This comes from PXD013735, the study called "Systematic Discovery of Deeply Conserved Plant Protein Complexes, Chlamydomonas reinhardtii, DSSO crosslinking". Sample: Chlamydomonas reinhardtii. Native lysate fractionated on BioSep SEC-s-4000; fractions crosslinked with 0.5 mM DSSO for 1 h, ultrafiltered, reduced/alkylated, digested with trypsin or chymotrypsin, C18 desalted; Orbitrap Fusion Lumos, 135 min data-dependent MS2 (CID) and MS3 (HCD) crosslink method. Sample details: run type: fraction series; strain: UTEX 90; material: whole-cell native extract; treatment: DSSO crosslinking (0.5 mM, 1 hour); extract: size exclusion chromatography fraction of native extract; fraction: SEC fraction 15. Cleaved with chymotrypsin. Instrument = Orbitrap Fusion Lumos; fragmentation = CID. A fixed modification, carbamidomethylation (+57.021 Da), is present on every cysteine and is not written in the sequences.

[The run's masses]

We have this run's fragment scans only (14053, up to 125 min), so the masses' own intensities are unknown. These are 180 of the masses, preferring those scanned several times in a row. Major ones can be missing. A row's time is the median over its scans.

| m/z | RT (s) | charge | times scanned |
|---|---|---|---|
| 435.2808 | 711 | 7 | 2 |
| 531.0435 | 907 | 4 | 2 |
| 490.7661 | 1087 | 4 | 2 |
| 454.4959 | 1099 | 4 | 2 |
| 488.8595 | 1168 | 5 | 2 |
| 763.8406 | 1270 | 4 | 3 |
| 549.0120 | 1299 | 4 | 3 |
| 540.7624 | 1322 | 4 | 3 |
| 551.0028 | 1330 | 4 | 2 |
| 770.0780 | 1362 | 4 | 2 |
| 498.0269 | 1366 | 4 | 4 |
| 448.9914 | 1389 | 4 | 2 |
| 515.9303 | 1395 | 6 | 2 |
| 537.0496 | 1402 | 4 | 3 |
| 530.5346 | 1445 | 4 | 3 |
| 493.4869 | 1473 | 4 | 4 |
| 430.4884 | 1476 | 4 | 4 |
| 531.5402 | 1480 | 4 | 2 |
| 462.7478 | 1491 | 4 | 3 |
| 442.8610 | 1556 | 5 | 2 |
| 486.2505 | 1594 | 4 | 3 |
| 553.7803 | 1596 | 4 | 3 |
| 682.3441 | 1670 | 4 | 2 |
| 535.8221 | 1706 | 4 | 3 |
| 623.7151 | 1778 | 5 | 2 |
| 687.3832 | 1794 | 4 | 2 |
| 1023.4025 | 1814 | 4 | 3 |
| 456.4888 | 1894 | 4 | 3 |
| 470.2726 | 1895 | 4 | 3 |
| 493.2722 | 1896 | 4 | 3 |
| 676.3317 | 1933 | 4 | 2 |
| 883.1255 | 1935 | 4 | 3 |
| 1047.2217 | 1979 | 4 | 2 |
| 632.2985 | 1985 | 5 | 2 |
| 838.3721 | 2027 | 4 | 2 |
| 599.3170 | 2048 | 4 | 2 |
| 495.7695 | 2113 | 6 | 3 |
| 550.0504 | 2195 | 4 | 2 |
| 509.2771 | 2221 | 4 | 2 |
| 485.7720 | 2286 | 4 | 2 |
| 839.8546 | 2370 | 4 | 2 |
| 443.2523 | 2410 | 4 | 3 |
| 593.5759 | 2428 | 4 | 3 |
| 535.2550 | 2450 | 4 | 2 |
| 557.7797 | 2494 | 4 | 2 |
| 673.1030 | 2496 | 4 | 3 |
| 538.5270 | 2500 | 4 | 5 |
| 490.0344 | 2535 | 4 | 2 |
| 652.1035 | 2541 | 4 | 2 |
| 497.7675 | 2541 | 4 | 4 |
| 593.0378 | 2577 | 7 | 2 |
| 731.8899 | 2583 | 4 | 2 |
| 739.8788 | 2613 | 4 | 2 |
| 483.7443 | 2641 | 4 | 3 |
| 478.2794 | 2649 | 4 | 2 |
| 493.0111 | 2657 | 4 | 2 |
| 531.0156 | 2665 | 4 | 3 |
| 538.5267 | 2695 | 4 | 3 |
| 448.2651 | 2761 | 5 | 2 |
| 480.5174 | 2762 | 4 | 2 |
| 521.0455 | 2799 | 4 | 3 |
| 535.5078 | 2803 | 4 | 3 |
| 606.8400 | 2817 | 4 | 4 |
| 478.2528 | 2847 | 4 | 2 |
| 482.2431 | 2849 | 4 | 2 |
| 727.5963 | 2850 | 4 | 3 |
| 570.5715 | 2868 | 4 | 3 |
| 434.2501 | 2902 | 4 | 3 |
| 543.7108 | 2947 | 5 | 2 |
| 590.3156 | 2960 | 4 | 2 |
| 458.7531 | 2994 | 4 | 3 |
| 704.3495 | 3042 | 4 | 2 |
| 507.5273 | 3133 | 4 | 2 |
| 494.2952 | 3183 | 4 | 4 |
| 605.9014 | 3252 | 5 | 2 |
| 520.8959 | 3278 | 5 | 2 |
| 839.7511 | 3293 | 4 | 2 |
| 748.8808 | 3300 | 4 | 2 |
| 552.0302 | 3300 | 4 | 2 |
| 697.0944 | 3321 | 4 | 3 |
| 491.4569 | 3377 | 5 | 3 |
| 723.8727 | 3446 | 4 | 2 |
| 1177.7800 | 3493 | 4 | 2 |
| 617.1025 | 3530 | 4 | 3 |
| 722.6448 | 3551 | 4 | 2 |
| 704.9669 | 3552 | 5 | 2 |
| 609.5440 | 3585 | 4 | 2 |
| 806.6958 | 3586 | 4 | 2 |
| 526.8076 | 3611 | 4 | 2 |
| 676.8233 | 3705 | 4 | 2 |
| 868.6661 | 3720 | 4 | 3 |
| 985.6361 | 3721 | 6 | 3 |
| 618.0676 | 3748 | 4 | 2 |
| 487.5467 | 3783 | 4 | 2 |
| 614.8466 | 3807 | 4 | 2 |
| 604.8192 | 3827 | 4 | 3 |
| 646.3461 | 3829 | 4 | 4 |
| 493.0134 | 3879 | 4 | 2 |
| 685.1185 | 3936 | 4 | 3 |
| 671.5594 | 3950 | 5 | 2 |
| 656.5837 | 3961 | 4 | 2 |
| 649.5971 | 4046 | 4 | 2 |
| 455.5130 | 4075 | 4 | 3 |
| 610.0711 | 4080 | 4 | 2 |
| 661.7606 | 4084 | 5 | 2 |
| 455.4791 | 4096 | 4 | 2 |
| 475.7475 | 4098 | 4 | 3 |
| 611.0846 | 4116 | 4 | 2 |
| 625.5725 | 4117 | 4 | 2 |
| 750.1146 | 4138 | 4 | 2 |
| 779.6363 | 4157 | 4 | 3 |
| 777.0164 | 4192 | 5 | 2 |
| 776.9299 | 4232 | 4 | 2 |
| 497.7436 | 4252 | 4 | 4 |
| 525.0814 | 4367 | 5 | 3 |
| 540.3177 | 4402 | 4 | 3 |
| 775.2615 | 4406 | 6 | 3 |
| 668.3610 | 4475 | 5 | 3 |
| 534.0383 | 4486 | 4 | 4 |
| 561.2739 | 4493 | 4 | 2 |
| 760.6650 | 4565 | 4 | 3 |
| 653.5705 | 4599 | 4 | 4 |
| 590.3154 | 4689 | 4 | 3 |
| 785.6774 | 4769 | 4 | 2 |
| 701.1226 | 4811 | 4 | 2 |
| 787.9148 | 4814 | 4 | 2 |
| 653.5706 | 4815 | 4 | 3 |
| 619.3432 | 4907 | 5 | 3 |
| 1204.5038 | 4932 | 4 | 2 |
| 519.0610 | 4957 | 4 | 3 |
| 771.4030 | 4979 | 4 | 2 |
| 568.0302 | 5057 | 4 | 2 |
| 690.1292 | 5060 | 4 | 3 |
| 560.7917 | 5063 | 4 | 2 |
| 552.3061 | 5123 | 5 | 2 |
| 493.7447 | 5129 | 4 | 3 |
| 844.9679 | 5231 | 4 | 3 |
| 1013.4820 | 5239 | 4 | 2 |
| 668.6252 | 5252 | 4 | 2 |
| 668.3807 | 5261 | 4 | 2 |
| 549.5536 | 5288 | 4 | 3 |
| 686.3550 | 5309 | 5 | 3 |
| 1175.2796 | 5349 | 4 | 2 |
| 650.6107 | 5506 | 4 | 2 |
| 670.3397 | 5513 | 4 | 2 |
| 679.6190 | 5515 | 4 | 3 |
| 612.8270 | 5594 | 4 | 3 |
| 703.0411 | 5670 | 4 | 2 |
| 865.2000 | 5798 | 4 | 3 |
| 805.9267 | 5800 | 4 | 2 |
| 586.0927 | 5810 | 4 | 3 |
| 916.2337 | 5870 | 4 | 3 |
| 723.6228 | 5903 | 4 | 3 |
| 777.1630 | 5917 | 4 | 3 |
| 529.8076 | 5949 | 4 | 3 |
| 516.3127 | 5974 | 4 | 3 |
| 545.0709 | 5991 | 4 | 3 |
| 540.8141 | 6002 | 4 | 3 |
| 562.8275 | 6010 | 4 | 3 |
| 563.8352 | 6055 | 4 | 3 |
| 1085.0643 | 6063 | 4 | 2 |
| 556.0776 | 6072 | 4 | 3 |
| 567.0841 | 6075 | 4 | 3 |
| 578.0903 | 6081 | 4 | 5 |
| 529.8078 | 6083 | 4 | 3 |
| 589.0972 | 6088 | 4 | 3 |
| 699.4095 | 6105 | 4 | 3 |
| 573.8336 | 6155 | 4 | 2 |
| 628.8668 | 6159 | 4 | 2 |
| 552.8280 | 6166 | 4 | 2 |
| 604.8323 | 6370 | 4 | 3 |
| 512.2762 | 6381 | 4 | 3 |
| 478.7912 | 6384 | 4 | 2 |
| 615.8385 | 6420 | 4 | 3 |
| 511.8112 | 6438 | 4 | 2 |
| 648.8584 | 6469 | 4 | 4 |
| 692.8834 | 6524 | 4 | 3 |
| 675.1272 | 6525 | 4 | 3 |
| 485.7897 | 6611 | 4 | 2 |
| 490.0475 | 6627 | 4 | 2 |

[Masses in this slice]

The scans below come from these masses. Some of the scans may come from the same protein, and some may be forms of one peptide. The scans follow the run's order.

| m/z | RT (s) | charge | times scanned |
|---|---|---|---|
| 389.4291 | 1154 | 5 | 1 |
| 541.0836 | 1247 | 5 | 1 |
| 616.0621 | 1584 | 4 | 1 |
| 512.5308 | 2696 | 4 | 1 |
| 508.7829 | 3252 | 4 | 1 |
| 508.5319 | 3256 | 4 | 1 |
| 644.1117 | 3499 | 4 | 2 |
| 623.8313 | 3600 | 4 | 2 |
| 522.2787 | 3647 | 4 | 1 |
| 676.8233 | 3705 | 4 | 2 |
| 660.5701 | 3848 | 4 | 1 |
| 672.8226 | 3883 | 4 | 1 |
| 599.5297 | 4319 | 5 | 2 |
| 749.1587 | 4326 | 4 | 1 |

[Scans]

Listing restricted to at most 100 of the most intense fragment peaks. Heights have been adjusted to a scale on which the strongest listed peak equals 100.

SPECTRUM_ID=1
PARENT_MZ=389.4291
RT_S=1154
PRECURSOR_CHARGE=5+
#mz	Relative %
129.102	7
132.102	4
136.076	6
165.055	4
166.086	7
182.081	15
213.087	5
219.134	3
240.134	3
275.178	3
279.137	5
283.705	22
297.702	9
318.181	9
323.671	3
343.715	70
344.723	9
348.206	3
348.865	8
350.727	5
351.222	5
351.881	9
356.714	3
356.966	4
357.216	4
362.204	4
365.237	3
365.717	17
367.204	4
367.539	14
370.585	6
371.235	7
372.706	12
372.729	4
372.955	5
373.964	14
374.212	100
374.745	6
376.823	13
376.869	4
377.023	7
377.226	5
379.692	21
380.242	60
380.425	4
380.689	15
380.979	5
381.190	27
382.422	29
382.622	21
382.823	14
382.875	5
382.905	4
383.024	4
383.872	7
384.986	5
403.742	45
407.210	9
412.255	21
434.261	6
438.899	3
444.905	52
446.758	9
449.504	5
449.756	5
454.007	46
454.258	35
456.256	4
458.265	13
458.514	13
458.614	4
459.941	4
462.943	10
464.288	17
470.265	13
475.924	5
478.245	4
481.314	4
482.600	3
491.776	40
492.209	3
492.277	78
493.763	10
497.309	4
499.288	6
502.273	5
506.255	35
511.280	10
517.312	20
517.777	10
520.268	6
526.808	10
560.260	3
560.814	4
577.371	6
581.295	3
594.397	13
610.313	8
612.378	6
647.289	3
Possible identities:
1. KKIGALPDVEKSKDSKSL	firm, 98%
From: Large ribosomal subunit protein uL4 C-terminal domain-containing protein (CHLRE_09g397697v5, A8J0I0)
Annotation:
b2(2+)	129.102
y1	132.102
y2	219.134
b6-NH3(2+)	297.702
int. VEK	357.216
y10(3+)	374.212
b8-NH3(2+)	403.742
b8(2+)	412.255
y4	434.261
y12(3+)	444.905
y8(2+)	446.758
b5-NH3	481.314
y13(3+)	482.600
y9-H2O(2+)	502.273
y9(2+)	511.280
y10(2+)	560.814
b6-NH3	594.397

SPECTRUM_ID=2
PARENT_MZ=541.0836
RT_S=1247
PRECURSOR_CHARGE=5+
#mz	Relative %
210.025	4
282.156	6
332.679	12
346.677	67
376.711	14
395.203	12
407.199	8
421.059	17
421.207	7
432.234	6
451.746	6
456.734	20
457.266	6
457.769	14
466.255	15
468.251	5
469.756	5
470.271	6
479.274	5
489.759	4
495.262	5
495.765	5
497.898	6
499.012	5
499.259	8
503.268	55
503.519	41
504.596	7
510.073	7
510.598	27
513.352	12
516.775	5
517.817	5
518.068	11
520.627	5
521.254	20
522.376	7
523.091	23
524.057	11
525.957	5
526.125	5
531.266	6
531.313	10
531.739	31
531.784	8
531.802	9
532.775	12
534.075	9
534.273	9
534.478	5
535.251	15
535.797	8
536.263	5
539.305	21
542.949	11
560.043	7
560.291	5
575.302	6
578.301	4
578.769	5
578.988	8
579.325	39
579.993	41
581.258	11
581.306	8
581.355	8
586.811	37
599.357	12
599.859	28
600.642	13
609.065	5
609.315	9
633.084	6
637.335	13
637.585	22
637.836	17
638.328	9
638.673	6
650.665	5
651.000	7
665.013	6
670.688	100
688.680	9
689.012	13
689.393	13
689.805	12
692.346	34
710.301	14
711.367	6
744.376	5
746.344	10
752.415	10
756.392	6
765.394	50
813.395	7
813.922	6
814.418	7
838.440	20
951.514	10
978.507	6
Possible identities:
1. HRTAPEPITRSGPEPPPENVNRLH	good, 90%
From: Histone deacetylase domain-containing protein (CHLRE_11g477800v5, A0A2K3D8H4)
Annotation:
b5(2+)	282.156
b6(2+)	346.677
y6(2+)	376.711
b7(2+)	395.203
int. PEPP	421.207
b8(2+)	451.746
b4	466.255
y8(2+)	489.759
b14(3+)	510.598
int. PPPEN	535.251
y4	539.305
b15(3+)	542.949
b16(3+)	575.302
y10-NH3(2+)	578.301
y10(2+)	586.811
y16(3+)	600.642
b18(3+)	650.665
b18(3+)+i	651.000
y18(3+)	670.688
b19(3+)	688.680
b19(3+)+i	689.012
b6	692.346
y6	752.415
b14-H2O(2+)	756.392
b14(2+)	765.394
b15(2+)	813.922
b15(2+)+i	814.418
y8	978.507

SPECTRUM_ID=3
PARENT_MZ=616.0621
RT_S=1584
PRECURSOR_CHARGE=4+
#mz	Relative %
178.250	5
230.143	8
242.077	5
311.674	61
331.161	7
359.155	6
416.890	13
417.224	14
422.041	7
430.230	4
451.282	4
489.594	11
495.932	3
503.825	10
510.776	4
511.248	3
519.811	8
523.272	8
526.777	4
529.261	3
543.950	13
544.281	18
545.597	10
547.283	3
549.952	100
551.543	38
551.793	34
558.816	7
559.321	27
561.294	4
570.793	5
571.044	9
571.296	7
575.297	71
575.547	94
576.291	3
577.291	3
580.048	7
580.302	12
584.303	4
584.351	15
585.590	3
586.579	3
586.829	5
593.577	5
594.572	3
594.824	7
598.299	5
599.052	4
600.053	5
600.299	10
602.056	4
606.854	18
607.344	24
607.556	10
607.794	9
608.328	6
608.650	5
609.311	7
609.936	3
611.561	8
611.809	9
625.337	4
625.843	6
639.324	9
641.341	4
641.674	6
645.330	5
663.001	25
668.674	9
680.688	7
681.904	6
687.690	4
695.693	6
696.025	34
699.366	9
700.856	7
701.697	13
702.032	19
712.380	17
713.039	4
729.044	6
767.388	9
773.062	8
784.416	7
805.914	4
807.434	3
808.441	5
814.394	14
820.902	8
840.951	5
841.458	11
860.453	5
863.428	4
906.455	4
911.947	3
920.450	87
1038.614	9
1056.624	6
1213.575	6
Possible identities:
1. GSDVVAAVDRQDRAQAAEQRRY	good, 90%
From: Transcription factor 25 (CHLRE_11g467639v5, A0A2K3D7J0)
Annotation:
b3-H2O	242.077
y4(2+)	311.674
a4	331.161
b4	359.155
y10(3+)	416.890
y10(3+)+i	417.224
b6-H2O	511.248
b6	529.261
y13(3+)	549.952
y20(4+)	580.048
y20(4+)+i	580.302
b7	600.299
p-H2O(4+)	611.561
p-NH3(4+)	611.809
y17(3+)	668.674
b8	699.366
y18(3+)	701.697
y18(3+)+i	702.032
y20(3+)	773.062
b9	814.394
b18(2+)	920.450
b12	1213.575

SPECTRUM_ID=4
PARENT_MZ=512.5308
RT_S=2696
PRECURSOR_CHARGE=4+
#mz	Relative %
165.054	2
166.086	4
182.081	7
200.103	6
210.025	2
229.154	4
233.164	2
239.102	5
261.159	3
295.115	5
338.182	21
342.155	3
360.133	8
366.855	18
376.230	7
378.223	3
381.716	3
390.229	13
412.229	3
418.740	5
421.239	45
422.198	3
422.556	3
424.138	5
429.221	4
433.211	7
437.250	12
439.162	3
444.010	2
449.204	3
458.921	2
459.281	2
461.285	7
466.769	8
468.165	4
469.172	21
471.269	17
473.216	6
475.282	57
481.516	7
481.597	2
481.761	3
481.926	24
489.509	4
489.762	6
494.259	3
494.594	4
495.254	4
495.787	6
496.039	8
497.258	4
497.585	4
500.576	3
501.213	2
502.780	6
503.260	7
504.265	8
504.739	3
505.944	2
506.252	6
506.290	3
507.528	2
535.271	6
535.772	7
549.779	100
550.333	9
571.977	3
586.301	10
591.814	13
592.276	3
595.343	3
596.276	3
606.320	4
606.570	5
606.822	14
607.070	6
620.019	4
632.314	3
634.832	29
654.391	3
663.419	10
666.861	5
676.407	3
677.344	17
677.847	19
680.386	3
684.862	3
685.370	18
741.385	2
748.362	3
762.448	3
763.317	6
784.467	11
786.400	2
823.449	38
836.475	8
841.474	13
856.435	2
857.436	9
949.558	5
Possible identities:
1. GGPRVVNVGIPGPGGKPRM(+15.99)W	good, 85%
From: Histone deacetylase domain-containing protein (CHLRE_11g477800v5, A0A2K3D8H4)
Annotation:
y10(3+)	366.855
b8-NH3(2+)	381.716
b8(2+)	390.229
b9(2+)	418.740
int. PGGKP	437.250
b10-NH3(2+)	466.769
b10(2+)	475.282
y14(3+)	494.594
y10(2+)	549.779
y11(2+)	606.320
y12(2+)	634.832
b7	680.386
y14(2+)	741.385
b9	836.475
b10	949.558

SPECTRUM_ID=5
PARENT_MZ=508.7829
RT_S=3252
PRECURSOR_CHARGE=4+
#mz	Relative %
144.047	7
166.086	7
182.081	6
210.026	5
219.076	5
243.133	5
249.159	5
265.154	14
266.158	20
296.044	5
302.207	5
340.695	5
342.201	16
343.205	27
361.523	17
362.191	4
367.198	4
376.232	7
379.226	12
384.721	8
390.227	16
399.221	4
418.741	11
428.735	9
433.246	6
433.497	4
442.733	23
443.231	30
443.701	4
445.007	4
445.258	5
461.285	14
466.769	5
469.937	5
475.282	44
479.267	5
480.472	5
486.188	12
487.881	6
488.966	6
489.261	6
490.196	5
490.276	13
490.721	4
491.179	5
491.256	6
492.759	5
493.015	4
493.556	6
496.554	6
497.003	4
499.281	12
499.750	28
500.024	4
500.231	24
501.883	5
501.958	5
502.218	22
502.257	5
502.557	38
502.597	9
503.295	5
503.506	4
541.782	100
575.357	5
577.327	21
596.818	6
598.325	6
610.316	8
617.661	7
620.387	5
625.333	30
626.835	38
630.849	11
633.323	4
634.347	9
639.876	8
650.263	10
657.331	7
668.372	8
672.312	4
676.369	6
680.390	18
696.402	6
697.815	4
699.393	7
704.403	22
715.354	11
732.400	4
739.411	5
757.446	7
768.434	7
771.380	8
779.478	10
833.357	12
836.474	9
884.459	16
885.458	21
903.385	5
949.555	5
Possible identities:
1. GGPRVVNVGIPGPGGKPRMW via the M+1 peak	good, 90%
From: Histone deacetylase domain-containing protein (CHLRE_11g477800v5, A0A2K3D8H4)
Annotation:
b7(2+)	340.695
y10(3+)	361.523
b8(2+)	390.227
y11(3+)	399.221
b9(2+)	418.741
b10-NH3(2+)	466.769
b10(2+)	475.282
y14(3+)	489.261
y10(2+)	541.782
y11(2+)	598.325
y12(2+)	626.835
y13(2+)	676.369
b7	680.390
b9	836.474
b10	949.555

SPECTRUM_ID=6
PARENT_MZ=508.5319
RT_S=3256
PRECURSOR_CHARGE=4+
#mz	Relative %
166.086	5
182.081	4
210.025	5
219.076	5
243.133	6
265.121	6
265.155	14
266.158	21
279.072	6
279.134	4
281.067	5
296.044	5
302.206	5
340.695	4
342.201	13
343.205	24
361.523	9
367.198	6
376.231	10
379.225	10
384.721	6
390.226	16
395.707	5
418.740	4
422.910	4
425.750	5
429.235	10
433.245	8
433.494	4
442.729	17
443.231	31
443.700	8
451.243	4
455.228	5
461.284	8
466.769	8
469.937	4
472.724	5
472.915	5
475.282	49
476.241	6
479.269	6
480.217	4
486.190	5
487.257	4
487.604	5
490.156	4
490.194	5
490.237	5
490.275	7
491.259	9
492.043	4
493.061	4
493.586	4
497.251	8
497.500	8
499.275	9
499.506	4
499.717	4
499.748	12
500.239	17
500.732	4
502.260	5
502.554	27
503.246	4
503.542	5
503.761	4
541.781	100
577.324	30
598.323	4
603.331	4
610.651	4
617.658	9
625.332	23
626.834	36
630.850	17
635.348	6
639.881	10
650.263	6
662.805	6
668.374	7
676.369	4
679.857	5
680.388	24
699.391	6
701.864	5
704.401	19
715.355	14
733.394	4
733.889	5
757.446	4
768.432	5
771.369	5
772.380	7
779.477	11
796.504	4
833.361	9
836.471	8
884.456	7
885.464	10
Relative to scan 4, the neutral mass is about 16.00 Da lighter. The peaks in common include that scan's b7, b8(2+), b9, b9(2+) and b10(2+). Shifted by that mass, divided by the ion's charge: that scan's y10(2+) to 541.781, y10(3+) to 361.523, y11(2+) to 598.323, y12(2+) to 626.834, y14(2+) to 733.394.
Possible identities:
1. GGPRVVNVGIPGPGGKPRMW	good, 90%
From: Histone deacetylase domain-containing protein (CHLRE_11g477800v5, A0A2K3D8H4)
Annotation:
b7(2+)	340.695
y10(3+)	361.523
b8(2+)	390.226
b9(2+)	418.740
y13(3+)	451.243
b10-NH3(2+)	466.769
b10(2+)	475.282
y10(2+)	541.781
y11(2+)	598.323
y12(2+)	626.834
y13(2+)	676.369
b7	680.388
y14(2+)	733.394
y14(2+)+i	733.889
b9	836.471

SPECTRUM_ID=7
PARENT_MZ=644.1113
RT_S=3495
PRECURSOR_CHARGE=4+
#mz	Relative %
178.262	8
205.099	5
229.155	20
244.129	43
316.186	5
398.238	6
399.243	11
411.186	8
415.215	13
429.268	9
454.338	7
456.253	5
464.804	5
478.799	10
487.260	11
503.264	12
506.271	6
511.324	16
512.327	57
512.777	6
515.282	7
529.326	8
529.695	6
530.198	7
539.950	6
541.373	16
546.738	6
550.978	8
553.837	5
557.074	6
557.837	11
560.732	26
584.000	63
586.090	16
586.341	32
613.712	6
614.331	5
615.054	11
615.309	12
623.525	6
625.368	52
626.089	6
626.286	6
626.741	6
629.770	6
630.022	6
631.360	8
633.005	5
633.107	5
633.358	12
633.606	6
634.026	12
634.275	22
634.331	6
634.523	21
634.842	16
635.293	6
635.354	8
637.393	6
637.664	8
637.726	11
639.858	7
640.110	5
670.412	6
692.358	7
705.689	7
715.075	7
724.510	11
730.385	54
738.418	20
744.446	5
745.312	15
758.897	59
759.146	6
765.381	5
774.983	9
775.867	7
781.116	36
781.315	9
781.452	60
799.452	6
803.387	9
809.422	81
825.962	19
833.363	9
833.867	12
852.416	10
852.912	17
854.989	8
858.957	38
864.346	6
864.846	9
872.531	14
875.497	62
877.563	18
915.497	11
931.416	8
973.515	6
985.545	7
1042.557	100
Possible identities:
1. TMKAAKILVTGPGQGRESAIREIF	good, 90%
From: Small ribosomal subunit protein uS11c (rps11, Q7YKX3)
Annotation:
a2	205.099
b6(2+)	316.186
b8(2+)	429.268
int. KILV	454.338
b9(2+)	478.799
y13(3+)	487.260
b5	503.264
y14(3+)	506.271
b10(2+)	529.326
y15(3+)	539.950
b11(2+)	557.837
y22(4+)	586.090
y22(4+)+i	586.341
b6-NH3	614.331
b6	631.360
p-NH3(4+)	639.858
p-NH3(4+)+i	640.110
y13(2+)	730.385
y21(3+)	738.418
b7	744.446
y14(2+)	758.897
y22(3+)	781.116
y22(3+)+i	781.452
y15(2+)	809.422
y16(2+)	858.957
y17(2+)	915.497

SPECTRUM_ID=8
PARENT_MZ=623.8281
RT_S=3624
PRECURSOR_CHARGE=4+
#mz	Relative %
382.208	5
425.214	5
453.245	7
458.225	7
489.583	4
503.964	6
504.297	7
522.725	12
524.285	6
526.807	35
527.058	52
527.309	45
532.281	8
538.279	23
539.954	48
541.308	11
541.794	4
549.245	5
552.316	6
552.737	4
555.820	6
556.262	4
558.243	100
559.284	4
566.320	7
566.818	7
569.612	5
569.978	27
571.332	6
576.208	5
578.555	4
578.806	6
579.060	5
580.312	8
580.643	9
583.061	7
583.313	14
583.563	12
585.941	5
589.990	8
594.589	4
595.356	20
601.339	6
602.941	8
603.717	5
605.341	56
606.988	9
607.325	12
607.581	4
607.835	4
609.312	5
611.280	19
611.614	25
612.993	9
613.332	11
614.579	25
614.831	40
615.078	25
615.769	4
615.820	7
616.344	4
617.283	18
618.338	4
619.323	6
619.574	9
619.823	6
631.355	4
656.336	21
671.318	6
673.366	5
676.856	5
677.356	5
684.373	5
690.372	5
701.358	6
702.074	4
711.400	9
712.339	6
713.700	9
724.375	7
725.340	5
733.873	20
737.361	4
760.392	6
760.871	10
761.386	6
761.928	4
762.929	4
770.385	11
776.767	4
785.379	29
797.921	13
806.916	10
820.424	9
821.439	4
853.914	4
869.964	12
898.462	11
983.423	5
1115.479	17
Possible identities:
1. AREIADEIKNKLKEENWSRY	firm, 99%
From: Inner arm dynein light chain (TCTEX2B, Q6IET4)
Annotation:
y3	425.214
b4-NH3	453.245
y11(3+)	489.583
b13(3+)	503.964
b13(3+)+i	504.297
b5-NH3	524.285
y12(3+)	532.281
b5	541.308
y8(2+)	556.262
y13(3+)	569.978
b15(3+)	589.990
y14(3+)	612.993
y14(3+)+i	613.332
p-H2O(4+)	619.323
p-NH3(4+)	619.574
p-NH3(4+)+i	619.823
b6	656.336
y10(2+)	676.856
y10(2+)+i	677.356
y5	725.340
y11(2+)	733.873
b7	785.379
y12(2+)	797.921
b8	898.462
y7	983.423

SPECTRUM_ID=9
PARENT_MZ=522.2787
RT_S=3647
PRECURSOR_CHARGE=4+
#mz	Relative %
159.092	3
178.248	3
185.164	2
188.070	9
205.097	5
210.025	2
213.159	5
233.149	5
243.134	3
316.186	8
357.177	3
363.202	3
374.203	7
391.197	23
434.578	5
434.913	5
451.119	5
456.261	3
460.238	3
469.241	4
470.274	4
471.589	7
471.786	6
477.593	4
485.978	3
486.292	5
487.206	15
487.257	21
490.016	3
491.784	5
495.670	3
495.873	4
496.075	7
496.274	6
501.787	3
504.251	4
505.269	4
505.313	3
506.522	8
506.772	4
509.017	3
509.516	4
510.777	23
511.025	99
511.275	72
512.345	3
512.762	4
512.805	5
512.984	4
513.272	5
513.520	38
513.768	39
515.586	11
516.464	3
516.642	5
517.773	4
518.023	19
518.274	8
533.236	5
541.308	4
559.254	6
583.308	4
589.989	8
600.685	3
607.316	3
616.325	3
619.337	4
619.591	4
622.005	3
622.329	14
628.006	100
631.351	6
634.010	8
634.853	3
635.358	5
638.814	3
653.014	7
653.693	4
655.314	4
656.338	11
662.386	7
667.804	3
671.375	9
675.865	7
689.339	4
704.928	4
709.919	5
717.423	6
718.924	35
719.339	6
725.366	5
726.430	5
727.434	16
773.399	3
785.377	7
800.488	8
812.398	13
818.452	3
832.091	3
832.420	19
Against scan 8, the neutral mass is about 406.20 Da lighter. Shared peaks include scan 8's b5, b6, b7 and b15(3+). Moved by the same mass, divided by the ion's charge: scan 8's y13(3+) to 434.578 (y10(3+) here), y14(3+) to 477.593 (y11(3+) here).
Possible identities:
1. AREIADEIKNKLKEENW	good, 90%
From: Inner arm dynein light chain (TCTEX2B, Q6IET4)
Annotation:
Imm-W	159.092
y1	205.097
y10(3+)	434.578
y10(3+)+i	434.913
b4	470.274
y11(3+)	477.593
b9-NH3(2+)	505.269
p-H2O(4+)	517.773
p-NH3(4+)	518.023
p-NH3(4+)+i	518.274
b5	541.308
b15(3+)	589.989
b16(3+)	628.006
b11(2+)	634.853
b6	656.338
y12(2+)	773.399
b7	785.377

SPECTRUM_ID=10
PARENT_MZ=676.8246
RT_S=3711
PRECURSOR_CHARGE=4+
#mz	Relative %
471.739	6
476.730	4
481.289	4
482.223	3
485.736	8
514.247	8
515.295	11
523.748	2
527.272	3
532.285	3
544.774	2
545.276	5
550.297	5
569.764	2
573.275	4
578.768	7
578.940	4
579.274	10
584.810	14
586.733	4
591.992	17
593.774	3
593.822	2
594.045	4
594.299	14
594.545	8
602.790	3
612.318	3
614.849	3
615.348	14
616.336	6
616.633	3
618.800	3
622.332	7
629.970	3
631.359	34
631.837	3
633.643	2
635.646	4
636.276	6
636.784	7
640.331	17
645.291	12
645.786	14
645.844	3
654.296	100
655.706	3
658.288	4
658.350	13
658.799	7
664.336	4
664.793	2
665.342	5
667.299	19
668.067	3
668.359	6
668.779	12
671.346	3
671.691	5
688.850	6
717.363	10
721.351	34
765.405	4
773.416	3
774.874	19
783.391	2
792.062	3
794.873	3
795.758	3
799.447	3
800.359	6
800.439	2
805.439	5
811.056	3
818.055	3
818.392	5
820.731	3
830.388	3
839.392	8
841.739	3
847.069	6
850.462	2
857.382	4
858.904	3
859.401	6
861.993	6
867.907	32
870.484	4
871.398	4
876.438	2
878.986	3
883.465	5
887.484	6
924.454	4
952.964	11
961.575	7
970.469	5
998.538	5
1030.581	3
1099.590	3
Possible identities:
1. VM(+15.99)THDSIGLGEDGPTHQPIEHLASF	good, 90%
From: transketolase (CHLRE_02g080200v5, A8IAN1)
Annotation:
b9-H2O(2+)	476.730
b9(2+)	485.736
b10(2+)	514.247
b11-H2O(2+)	569.764
b11(2+)	578.768
y16(3+)	578.940
b11(2+)+i	579.274
y17(3+)	616.633
y18(3+)	635.646
b12(2+)	636.276
b12(2+)+i	636.784
y11(2+)	640.331
b13(2+)	664.793
y12(2+)	688.850
y13(2+)	717.363
y14(2+)	774.874
b7	800.359
b23(3+)	818.055
b23(3+)+i	818.392
y15-H2O(2+)	830.388
y15(2+)	839.392
b24(3+)	847.069
b8	857.382
y16-H2O(2+)	858.904
y16-NH3(2+)	859.401
y16(2+)	867.907
y17(2+)	924.454
y18(2+)	952.964
b9	970.469

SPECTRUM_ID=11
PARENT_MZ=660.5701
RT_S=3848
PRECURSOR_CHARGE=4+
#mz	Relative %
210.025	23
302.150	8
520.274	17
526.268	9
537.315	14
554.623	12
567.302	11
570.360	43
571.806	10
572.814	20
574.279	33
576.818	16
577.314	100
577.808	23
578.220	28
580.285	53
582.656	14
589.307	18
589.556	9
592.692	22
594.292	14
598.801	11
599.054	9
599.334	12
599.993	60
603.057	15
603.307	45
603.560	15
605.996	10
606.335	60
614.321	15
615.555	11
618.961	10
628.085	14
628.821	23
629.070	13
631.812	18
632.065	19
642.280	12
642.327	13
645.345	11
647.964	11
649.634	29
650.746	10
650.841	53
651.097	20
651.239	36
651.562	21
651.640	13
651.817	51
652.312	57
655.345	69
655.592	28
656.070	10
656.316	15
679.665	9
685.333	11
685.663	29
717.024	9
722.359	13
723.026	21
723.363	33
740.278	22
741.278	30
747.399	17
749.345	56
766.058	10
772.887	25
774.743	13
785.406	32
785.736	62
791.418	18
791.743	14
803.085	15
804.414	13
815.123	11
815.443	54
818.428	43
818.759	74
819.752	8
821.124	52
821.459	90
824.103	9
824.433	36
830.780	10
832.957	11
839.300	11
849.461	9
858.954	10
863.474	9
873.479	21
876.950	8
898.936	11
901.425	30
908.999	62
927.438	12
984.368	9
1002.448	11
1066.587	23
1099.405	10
Possible identities:
1. DDNKISIDGHTDISFTEDVAKRY	good, 90%
From: transketolase (CHLRE_02g080200v5, A8IAN1)
Annotation:
y4	537.315
y15(3+)	580.285
y21(4+)	603.057
y22(4+)	631.812
y22(4+)+i	632.065
p-H2O(4+)	656.070
y17(3+)	656.316
y18(3+)	685.333
y12(2+)	722.359
y19(3+)	723.026
y19(3+)+i	723.363
y13(2+)	772.887
b8	901.425
y16(2+)	927.438
b18(2+)	1002.448

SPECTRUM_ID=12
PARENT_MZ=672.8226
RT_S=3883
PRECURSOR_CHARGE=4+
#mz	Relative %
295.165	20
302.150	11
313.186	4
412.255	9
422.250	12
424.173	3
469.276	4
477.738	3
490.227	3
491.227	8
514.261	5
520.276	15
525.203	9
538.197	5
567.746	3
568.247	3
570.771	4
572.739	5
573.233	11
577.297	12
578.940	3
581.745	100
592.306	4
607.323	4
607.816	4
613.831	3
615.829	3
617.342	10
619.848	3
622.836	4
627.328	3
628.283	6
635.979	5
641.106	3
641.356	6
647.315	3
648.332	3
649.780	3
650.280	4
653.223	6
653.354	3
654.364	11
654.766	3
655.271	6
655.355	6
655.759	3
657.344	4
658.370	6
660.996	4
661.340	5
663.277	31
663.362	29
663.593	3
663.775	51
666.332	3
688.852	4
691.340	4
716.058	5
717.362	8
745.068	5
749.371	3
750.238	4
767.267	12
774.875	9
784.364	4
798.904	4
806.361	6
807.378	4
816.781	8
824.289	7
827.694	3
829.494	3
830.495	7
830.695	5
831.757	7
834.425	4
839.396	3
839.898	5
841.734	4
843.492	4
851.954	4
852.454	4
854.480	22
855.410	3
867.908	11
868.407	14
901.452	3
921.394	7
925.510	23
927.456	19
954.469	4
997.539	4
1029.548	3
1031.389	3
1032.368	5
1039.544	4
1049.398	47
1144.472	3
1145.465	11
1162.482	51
Compared with scan 10, the neutral mass is about 16.01 Da lighter. The peaks in common include scan 10's y12(2+), y13(2+), y14(2+), y15(2+), y16(2+) and y16(3+). Shifted by that mass, divided by the ion's charge: that scan's b7 to 784.364, b9 to 954.469, b9(2+) to 477.738, b11(2+) to 570.771, b12(2+) to 628.283.
Possible identities:
1. VMTHDSIGLGEDGPTHQPIEHLASF	good, 90%
From: transketolase (CHLRE_02g080200v5, A8IAN1)
Annotation:
b9(2+)	477.738
b11(2+)	570.771
y16(3+)	578.940
b12(2+)	628.283
y12(2+)	688.852
y13(2+)	717.362
y14(2+)	774.875
b7	784.364
y15(2+)	839.396
y15(2+)+i	839.898
b24(3+)	841.734
y16(2+)	867.908
y16(2+)+i	868.407
b9	954.469

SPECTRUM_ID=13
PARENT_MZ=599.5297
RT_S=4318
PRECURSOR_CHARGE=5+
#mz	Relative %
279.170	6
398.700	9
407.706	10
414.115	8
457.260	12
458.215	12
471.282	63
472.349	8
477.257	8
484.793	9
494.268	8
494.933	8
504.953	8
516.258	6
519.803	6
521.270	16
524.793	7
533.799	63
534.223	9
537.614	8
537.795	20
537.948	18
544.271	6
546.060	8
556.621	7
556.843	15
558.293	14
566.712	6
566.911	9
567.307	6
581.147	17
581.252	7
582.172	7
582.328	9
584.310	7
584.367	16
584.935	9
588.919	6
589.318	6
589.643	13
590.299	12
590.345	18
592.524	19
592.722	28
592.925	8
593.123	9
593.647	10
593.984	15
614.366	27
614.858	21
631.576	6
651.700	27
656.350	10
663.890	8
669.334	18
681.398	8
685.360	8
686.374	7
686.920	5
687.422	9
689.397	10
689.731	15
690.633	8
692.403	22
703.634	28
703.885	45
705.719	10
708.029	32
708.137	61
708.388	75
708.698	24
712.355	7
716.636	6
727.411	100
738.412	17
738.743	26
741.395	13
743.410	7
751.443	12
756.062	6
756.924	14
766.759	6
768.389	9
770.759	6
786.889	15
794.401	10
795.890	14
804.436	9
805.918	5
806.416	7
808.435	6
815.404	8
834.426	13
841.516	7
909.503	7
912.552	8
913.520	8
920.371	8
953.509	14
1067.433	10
Possible identities:
1. ARQVETENINRGIEGVDARGVDAALKVL	good, 90%
From: Coiled-coil domain-containing protein (CHLRE_14g629500v5, A0A2K3CYL1)
Annotation:
b7-H2O(2+)	398.700
b7(2+)	407.706
y4	472.349
y15(3+)	504.953
b9(2+)	521.270
b14(3+)	537.614
b15(3+)	556.621
y11(2+)	556.843
b5	584.310
b16(3+)	589.643
y19(3+)	651.700
y13(2+)	663.890
b6	685.360
y20(3+)	689.397
y20(3+)+i	689.731
y14(2+)	692.403
y21(3+)	727.411
b13(2+)	741.395
y15(2+)	756.924
b14(2+)	805.918
b14(2+)+i	806.416
b15(2+)	834.426

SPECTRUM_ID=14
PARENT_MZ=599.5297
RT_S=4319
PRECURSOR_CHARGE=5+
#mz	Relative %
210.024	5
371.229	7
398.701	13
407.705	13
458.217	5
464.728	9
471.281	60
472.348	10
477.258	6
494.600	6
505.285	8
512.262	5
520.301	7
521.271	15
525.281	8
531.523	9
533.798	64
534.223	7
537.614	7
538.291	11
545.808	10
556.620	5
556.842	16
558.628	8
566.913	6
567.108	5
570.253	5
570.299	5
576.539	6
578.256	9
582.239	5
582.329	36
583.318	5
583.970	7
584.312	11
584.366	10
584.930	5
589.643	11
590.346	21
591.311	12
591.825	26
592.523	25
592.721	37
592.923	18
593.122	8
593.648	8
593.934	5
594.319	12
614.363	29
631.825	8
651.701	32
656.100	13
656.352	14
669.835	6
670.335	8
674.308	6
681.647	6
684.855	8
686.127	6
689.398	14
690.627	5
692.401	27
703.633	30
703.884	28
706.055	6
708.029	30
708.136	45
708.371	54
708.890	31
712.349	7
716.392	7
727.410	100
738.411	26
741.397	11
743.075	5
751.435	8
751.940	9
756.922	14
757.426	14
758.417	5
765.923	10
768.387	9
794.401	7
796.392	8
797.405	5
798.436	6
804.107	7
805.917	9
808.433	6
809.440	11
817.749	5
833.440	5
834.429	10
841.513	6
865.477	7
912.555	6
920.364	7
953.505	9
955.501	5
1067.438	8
The same precursor as scan 13 and at about the same time. The peaks in common include scan 13's b16(3+), y4, y11(2+), y14(2+), y15(2+), y19(3+), y20(3+) and y21(3+).
Possible identities:
1. ARQVETENINRGIEGVDARGVDAALKVL	good, 90%
From: Coiled-coil domain-containing protein (CHLRE_14g629500v5, A0A2K3CYL1)
Annotation:
b7-H2O(2+)	398.701
b7(2+)	407.705
b8(2+)	464.728
y4	472.348
b13(3+)	494.600
b9-H2O(2+)	512.262
b9(2+)	521.271
b14(3+)	537.614
b15(3+)	556.620
y11(2+)	556.842
b5	584.312
b16(3+)	589.643
y12(2+)	614.363
y19(3+)	651.701
b12(2+)	684.855
y20(3+)	689.398
y14(2+)	692.401
y21(3+)	727.410
b13(2+)	741.397
y15(2+)	756.922
y15(2+)+i	757.426
b7-H2O	796.392
b14-NH3(2+)	797.405
y23(3+)	804.107
b14(2+)	805.917
b23(3+)	817.749
b15(2+)	834.429

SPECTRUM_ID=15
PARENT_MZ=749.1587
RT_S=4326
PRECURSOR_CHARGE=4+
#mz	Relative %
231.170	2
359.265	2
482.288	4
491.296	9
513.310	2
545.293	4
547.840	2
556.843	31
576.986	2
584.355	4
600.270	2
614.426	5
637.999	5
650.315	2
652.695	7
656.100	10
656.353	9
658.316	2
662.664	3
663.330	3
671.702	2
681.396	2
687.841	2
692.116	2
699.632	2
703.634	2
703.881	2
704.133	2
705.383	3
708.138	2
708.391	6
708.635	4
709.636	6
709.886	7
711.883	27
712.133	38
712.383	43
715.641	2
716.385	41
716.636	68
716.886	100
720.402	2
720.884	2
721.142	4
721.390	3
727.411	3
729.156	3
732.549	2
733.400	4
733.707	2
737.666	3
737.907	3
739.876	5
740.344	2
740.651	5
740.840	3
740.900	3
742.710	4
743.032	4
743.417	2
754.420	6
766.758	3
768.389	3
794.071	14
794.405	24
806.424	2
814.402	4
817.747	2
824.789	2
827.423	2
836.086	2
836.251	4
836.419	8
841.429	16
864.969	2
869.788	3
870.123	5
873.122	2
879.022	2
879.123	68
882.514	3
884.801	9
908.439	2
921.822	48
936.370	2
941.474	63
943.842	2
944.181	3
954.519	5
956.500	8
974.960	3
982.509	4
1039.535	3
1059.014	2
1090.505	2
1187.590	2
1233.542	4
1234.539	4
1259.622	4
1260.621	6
Same neutral mass as scan 14, in a different charge state and at about the same time. The peaks in common include scan 14's b23(3+), y11(2+) and y21(3+).
Possible identities:
1. ARQVETENINRGIEGVDARGVDAALKVL	good, 90%
From: Coiled-coil domain-containing protein (CHLRE_14g629500v5, A0A2K3CYL1)
Annotation:
y2	231.170
y3	359.265
y11-H2O(2+)	547.840
y11(2+)	556.843
y6	614.426
y21(3+)	727.411
b22(3+)	794.071
b22(3+)+i	794.405
b7	814.402
b23(3+)	817.747
b24(3+)	841.429
b25(3+)	879.123
b26(3+)	921.822
b17(2+)	941.474

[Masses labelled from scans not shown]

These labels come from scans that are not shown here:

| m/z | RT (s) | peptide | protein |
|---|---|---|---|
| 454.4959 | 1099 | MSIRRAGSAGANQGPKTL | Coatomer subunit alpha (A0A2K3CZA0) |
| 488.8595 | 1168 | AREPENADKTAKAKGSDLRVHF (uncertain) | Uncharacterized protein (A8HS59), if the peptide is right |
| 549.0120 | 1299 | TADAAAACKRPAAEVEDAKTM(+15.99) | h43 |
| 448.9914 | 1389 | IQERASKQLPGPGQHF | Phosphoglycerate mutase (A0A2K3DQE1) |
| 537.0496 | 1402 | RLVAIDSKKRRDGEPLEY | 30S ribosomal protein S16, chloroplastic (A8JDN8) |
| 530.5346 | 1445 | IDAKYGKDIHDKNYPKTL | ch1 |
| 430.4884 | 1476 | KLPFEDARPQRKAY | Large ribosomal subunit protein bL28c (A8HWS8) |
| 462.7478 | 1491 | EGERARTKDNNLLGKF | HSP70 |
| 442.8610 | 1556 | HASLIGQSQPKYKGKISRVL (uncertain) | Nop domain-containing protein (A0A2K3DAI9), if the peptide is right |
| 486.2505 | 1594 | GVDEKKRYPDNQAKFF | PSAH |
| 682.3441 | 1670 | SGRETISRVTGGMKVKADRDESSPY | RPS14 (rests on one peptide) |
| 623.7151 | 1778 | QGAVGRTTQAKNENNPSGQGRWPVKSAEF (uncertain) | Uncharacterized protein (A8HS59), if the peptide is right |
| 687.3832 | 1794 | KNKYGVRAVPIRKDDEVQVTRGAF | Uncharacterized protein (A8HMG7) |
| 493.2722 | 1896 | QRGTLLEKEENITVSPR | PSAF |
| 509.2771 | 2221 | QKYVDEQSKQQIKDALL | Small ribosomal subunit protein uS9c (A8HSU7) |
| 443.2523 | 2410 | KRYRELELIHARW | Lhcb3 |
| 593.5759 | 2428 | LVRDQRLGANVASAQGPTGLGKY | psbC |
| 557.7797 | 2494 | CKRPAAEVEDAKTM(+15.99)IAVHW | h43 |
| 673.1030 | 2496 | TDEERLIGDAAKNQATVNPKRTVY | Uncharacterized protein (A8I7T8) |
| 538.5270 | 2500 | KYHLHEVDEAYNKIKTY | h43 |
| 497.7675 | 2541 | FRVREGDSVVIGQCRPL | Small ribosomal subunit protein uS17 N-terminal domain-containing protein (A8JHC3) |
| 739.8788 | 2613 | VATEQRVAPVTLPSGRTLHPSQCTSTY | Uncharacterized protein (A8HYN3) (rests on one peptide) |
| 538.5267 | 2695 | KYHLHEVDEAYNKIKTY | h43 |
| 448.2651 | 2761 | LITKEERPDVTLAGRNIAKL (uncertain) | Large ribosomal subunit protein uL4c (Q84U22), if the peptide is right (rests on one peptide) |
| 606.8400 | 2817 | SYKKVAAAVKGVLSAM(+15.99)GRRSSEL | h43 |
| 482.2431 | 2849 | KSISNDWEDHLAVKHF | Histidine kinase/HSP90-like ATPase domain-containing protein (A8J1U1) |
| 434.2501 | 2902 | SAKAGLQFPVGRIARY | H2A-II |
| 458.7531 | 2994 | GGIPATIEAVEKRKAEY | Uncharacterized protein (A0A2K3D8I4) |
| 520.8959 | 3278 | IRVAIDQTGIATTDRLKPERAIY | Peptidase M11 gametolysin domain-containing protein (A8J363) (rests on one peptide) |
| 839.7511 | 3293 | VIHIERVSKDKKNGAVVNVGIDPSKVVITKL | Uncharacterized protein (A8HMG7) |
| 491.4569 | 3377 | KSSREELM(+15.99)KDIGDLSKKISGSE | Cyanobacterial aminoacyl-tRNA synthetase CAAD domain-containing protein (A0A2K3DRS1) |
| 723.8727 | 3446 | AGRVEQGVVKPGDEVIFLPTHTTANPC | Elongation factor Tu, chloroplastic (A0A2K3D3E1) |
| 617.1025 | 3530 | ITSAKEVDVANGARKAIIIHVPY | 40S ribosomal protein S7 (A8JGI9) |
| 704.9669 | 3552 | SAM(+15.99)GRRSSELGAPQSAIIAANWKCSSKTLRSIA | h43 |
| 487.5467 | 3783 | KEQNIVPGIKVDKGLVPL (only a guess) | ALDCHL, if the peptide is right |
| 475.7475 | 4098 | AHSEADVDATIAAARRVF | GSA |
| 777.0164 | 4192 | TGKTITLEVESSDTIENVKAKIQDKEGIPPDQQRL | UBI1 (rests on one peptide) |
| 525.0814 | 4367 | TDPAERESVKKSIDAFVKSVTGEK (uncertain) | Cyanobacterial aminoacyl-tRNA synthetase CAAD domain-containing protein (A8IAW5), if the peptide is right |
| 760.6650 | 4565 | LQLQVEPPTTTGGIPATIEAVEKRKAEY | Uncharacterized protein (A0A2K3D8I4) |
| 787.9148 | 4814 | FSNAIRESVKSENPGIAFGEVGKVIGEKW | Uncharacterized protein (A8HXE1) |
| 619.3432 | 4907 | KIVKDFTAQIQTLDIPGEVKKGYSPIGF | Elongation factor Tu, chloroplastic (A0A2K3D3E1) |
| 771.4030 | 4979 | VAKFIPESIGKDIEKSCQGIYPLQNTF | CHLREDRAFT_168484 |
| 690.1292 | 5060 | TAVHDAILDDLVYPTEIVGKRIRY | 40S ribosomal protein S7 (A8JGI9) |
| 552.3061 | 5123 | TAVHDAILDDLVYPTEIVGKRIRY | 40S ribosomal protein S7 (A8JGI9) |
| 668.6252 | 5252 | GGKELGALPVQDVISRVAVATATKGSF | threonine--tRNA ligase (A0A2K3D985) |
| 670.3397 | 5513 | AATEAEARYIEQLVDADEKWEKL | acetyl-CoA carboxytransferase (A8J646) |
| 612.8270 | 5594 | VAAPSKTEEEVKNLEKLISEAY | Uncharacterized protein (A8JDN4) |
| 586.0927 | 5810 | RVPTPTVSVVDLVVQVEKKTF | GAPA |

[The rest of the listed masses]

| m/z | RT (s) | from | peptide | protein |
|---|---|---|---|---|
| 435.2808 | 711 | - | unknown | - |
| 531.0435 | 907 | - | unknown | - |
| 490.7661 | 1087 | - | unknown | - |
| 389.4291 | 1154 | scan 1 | KKIGALPDVEKSKDSKSL | Large ribosomal subunit protein uL4 C-terminal domain-containing protein (A8J0I0) |
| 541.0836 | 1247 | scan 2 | HRTAPEPITRSGPEPPPENVNRLH | Histone deacetylase domain-containing protein (A0A2K3D8H4) |
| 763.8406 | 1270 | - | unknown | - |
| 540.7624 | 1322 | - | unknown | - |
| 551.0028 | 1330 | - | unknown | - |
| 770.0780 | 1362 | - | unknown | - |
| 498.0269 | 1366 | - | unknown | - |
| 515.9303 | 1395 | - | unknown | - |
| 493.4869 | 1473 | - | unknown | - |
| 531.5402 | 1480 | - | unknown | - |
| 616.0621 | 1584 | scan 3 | GSDVVAAVDRQDRAQAAEQRRY | Transcription factor 25 (A0A2K3D7J0) |
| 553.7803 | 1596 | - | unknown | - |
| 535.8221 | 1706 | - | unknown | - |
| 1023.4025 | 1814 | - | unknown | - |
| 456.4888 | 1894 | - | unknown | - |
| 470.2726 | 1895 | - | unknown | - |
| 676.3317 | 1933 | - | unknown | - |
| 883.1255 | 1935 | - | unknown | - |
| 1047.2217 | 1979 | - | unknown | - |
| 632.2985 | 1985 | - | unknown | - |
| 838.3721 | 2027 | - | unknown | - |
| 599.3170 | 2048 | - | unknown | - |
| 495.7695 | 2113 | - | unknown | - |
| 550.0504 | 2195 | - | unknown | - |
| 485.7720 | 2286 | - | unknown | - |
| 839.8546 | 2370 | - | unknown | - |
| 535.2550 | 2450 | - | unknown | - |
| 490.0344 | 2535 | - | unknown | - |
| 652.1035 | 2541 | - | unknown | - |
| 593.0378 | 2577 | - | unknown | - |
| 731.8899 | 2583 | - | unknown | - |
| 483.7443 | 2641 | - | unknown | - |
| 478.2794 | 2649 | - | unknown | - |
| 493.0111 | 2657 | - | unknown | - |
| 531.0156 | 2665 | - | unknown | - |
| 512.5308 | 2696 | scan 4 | GGPRVVNVGIPGPGGKPRM(+15.99)W | Histone deacetylase domain-containing protein (A0A2K3D8H4) |
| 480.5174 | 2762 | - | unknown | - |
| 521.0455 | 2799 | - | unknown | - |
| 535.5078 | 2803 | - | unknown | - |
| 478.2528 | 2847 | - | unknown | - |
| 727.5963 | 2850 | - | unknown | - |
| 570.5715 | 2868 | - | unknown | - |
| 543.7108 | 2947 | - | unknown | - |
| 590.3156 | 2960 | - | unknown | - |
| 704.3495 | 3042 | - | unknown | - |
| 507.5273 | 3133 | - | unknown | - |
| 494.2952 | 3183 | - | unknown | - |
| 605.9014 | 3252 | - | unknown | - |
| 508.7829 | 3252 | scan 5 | GGPRVVNVGIPGPGGKPRMW via the M+1 peak | Histone deacetylase domain-containing protein (A0A2K3D8H4) |
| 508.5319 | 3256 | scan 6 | GGPRVVNVGIPGPGGKPRMW | Histone deacetylase domain-containing protein (A0A2K3D8H4) |
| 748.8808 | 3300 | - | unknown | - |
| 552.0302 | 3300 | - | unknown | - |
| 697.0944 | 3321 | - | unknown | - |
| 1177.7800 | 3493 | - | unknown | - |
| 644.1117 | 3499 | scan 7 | TMKAAKILVTGPGQGRESAIREIF | rps11 |
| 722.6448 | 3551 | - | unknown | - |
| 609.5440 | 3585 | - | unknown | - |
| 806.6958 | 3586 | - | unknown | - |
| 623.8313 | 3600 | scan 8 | AREIADEIKNKLKEENWSRY | TCTEX2B |
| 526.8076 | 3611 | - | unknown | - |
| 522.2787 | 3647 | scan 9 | AREIADEIKNKLKEENW | TCTEX2B |
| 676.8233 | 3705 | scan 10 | VM(+15.99)THDSIGLGEDGPTHQPIEHLASF | transketolase (A8IAN1) |
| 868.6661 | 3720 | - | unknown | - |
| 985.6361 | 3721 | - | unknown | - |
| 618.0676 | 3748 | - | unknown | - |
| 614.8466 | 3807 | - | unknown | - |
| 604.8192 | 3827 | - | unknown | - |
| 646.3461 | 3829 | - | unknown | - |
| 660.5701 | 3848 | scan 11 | DDNKISIDGHTDISFTEDVAKRY | transketolase (A8IAN1) |
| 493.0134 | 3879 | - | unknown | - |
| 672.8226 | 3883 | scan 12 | VMTHDSIGLGEDGPTHQPIEHLASF | transketolase (A8IAN1) |
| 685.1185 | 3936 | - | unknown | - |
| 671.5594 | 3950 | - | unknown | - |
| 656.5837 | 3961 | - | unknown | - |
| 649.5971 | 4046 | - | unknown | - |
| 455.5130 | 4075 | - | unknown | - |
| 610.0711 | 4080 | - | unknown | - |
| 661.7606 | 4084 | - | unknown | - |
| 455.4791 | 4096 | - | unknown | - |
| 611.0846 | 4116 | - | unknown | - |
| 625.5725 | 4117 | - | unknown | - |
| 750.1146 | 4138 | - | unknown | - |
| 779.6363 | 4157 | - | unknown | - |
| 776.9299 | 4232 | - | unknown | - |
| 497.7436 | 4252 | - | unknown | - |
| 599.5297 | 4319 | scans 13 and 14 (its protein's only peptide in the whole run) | ARQVETENINRGIEGVDARGVDAALKVL | Coiled-coil domain-containing protein (A0A2K3CYL1) (rests on one peptide) |
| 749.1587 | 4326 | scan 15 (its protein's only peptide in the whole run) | ARQVETENINRGIEGVDARGVDAALKVL | Coiled-coil domain-containing protein (A0A2K3CYL1) (rests on one peptide) |
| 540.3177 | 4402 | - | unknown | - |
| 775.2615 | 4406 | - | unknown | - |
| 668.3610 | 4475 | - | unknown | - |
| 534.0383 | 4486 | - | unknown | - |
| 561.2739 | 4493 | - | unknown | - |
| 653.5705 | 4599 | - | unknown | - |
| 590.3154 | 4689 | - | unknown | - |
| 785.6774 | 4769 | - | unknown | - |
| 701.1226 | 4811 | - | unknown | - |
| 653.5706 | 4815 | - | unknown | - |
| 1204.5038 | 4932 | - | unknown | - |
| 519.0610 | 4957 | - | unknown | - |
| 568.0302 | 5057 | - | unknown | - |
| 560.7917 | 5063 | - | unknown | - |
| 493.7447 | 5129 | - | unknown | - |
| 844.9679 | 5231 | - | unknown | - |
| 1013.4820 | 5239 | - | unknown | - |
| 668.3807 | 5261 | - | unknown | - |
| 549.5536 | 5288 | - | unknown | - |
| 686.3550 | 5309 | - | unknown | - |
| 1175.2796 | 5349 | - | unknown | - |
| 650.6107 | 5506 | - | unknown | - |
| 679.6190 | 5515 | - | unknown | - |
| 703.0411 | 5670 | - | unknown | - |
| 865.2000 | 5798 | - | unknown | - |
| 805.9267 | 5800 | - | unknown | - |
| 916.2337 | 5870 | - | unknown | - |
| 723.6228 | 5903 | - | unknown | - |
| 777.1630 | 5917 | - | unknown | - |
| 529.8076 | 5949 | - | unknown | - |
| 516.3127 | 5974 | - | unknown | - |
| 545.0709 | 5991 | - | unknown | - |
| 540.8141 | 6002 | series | likely a PEG-type polymer or detergent, one of a series 44.026 Da apart in neutral mass | - |
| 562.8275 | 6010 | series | likely a PEG-type polymer or detergent, one of a series 44.026 Da apart in neutral mass | - |
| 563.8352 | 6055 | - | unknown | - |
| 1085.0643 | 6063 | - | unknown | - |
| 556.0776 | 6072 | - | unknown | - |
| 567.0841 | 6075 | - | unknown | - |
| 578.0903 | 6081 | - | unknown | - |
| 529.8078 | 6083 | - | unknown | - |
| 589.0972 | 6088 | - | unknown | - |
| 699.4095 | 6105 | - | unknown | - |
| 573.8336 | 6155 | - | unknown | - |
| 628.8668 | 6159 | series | likely a PEG-type polymer or detergent, one of a series 44.026 Da apart in neutral mass | - |
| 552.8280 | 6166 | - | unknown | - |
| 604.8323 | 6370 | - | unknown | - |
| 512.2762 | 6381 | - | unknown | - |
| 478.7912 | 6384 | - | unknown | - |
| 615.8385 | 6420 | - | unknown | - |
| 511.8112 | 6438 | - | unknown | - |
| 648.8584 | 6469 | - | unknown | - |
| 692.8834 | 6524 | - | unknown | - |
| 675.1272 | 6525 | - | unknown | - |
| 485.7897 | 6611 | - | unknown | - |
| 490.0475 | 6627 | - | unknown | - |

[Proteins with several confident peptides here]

- Scans 2, 4, 5 and 6: 2 peptides of Histone deacetylase domain-containing protein (CHLRE_11g477800v5, A0A2K3D8H4). These scans cover residues 464-487 and 833-852 of its 1122 residues.
- Scans 8 and 9: 2 peptides of Inner arm dynein light chain (TCTEX2B, Q6IET4). These scans cover residues 48-67 of its 120 residues.
- Scans 10, 11 and 12: 2 peptides of transketolase (CHLRE_02g080200v5, A8IAN1). These scans cover residues 236-258 and 511-535 of its 718 residues.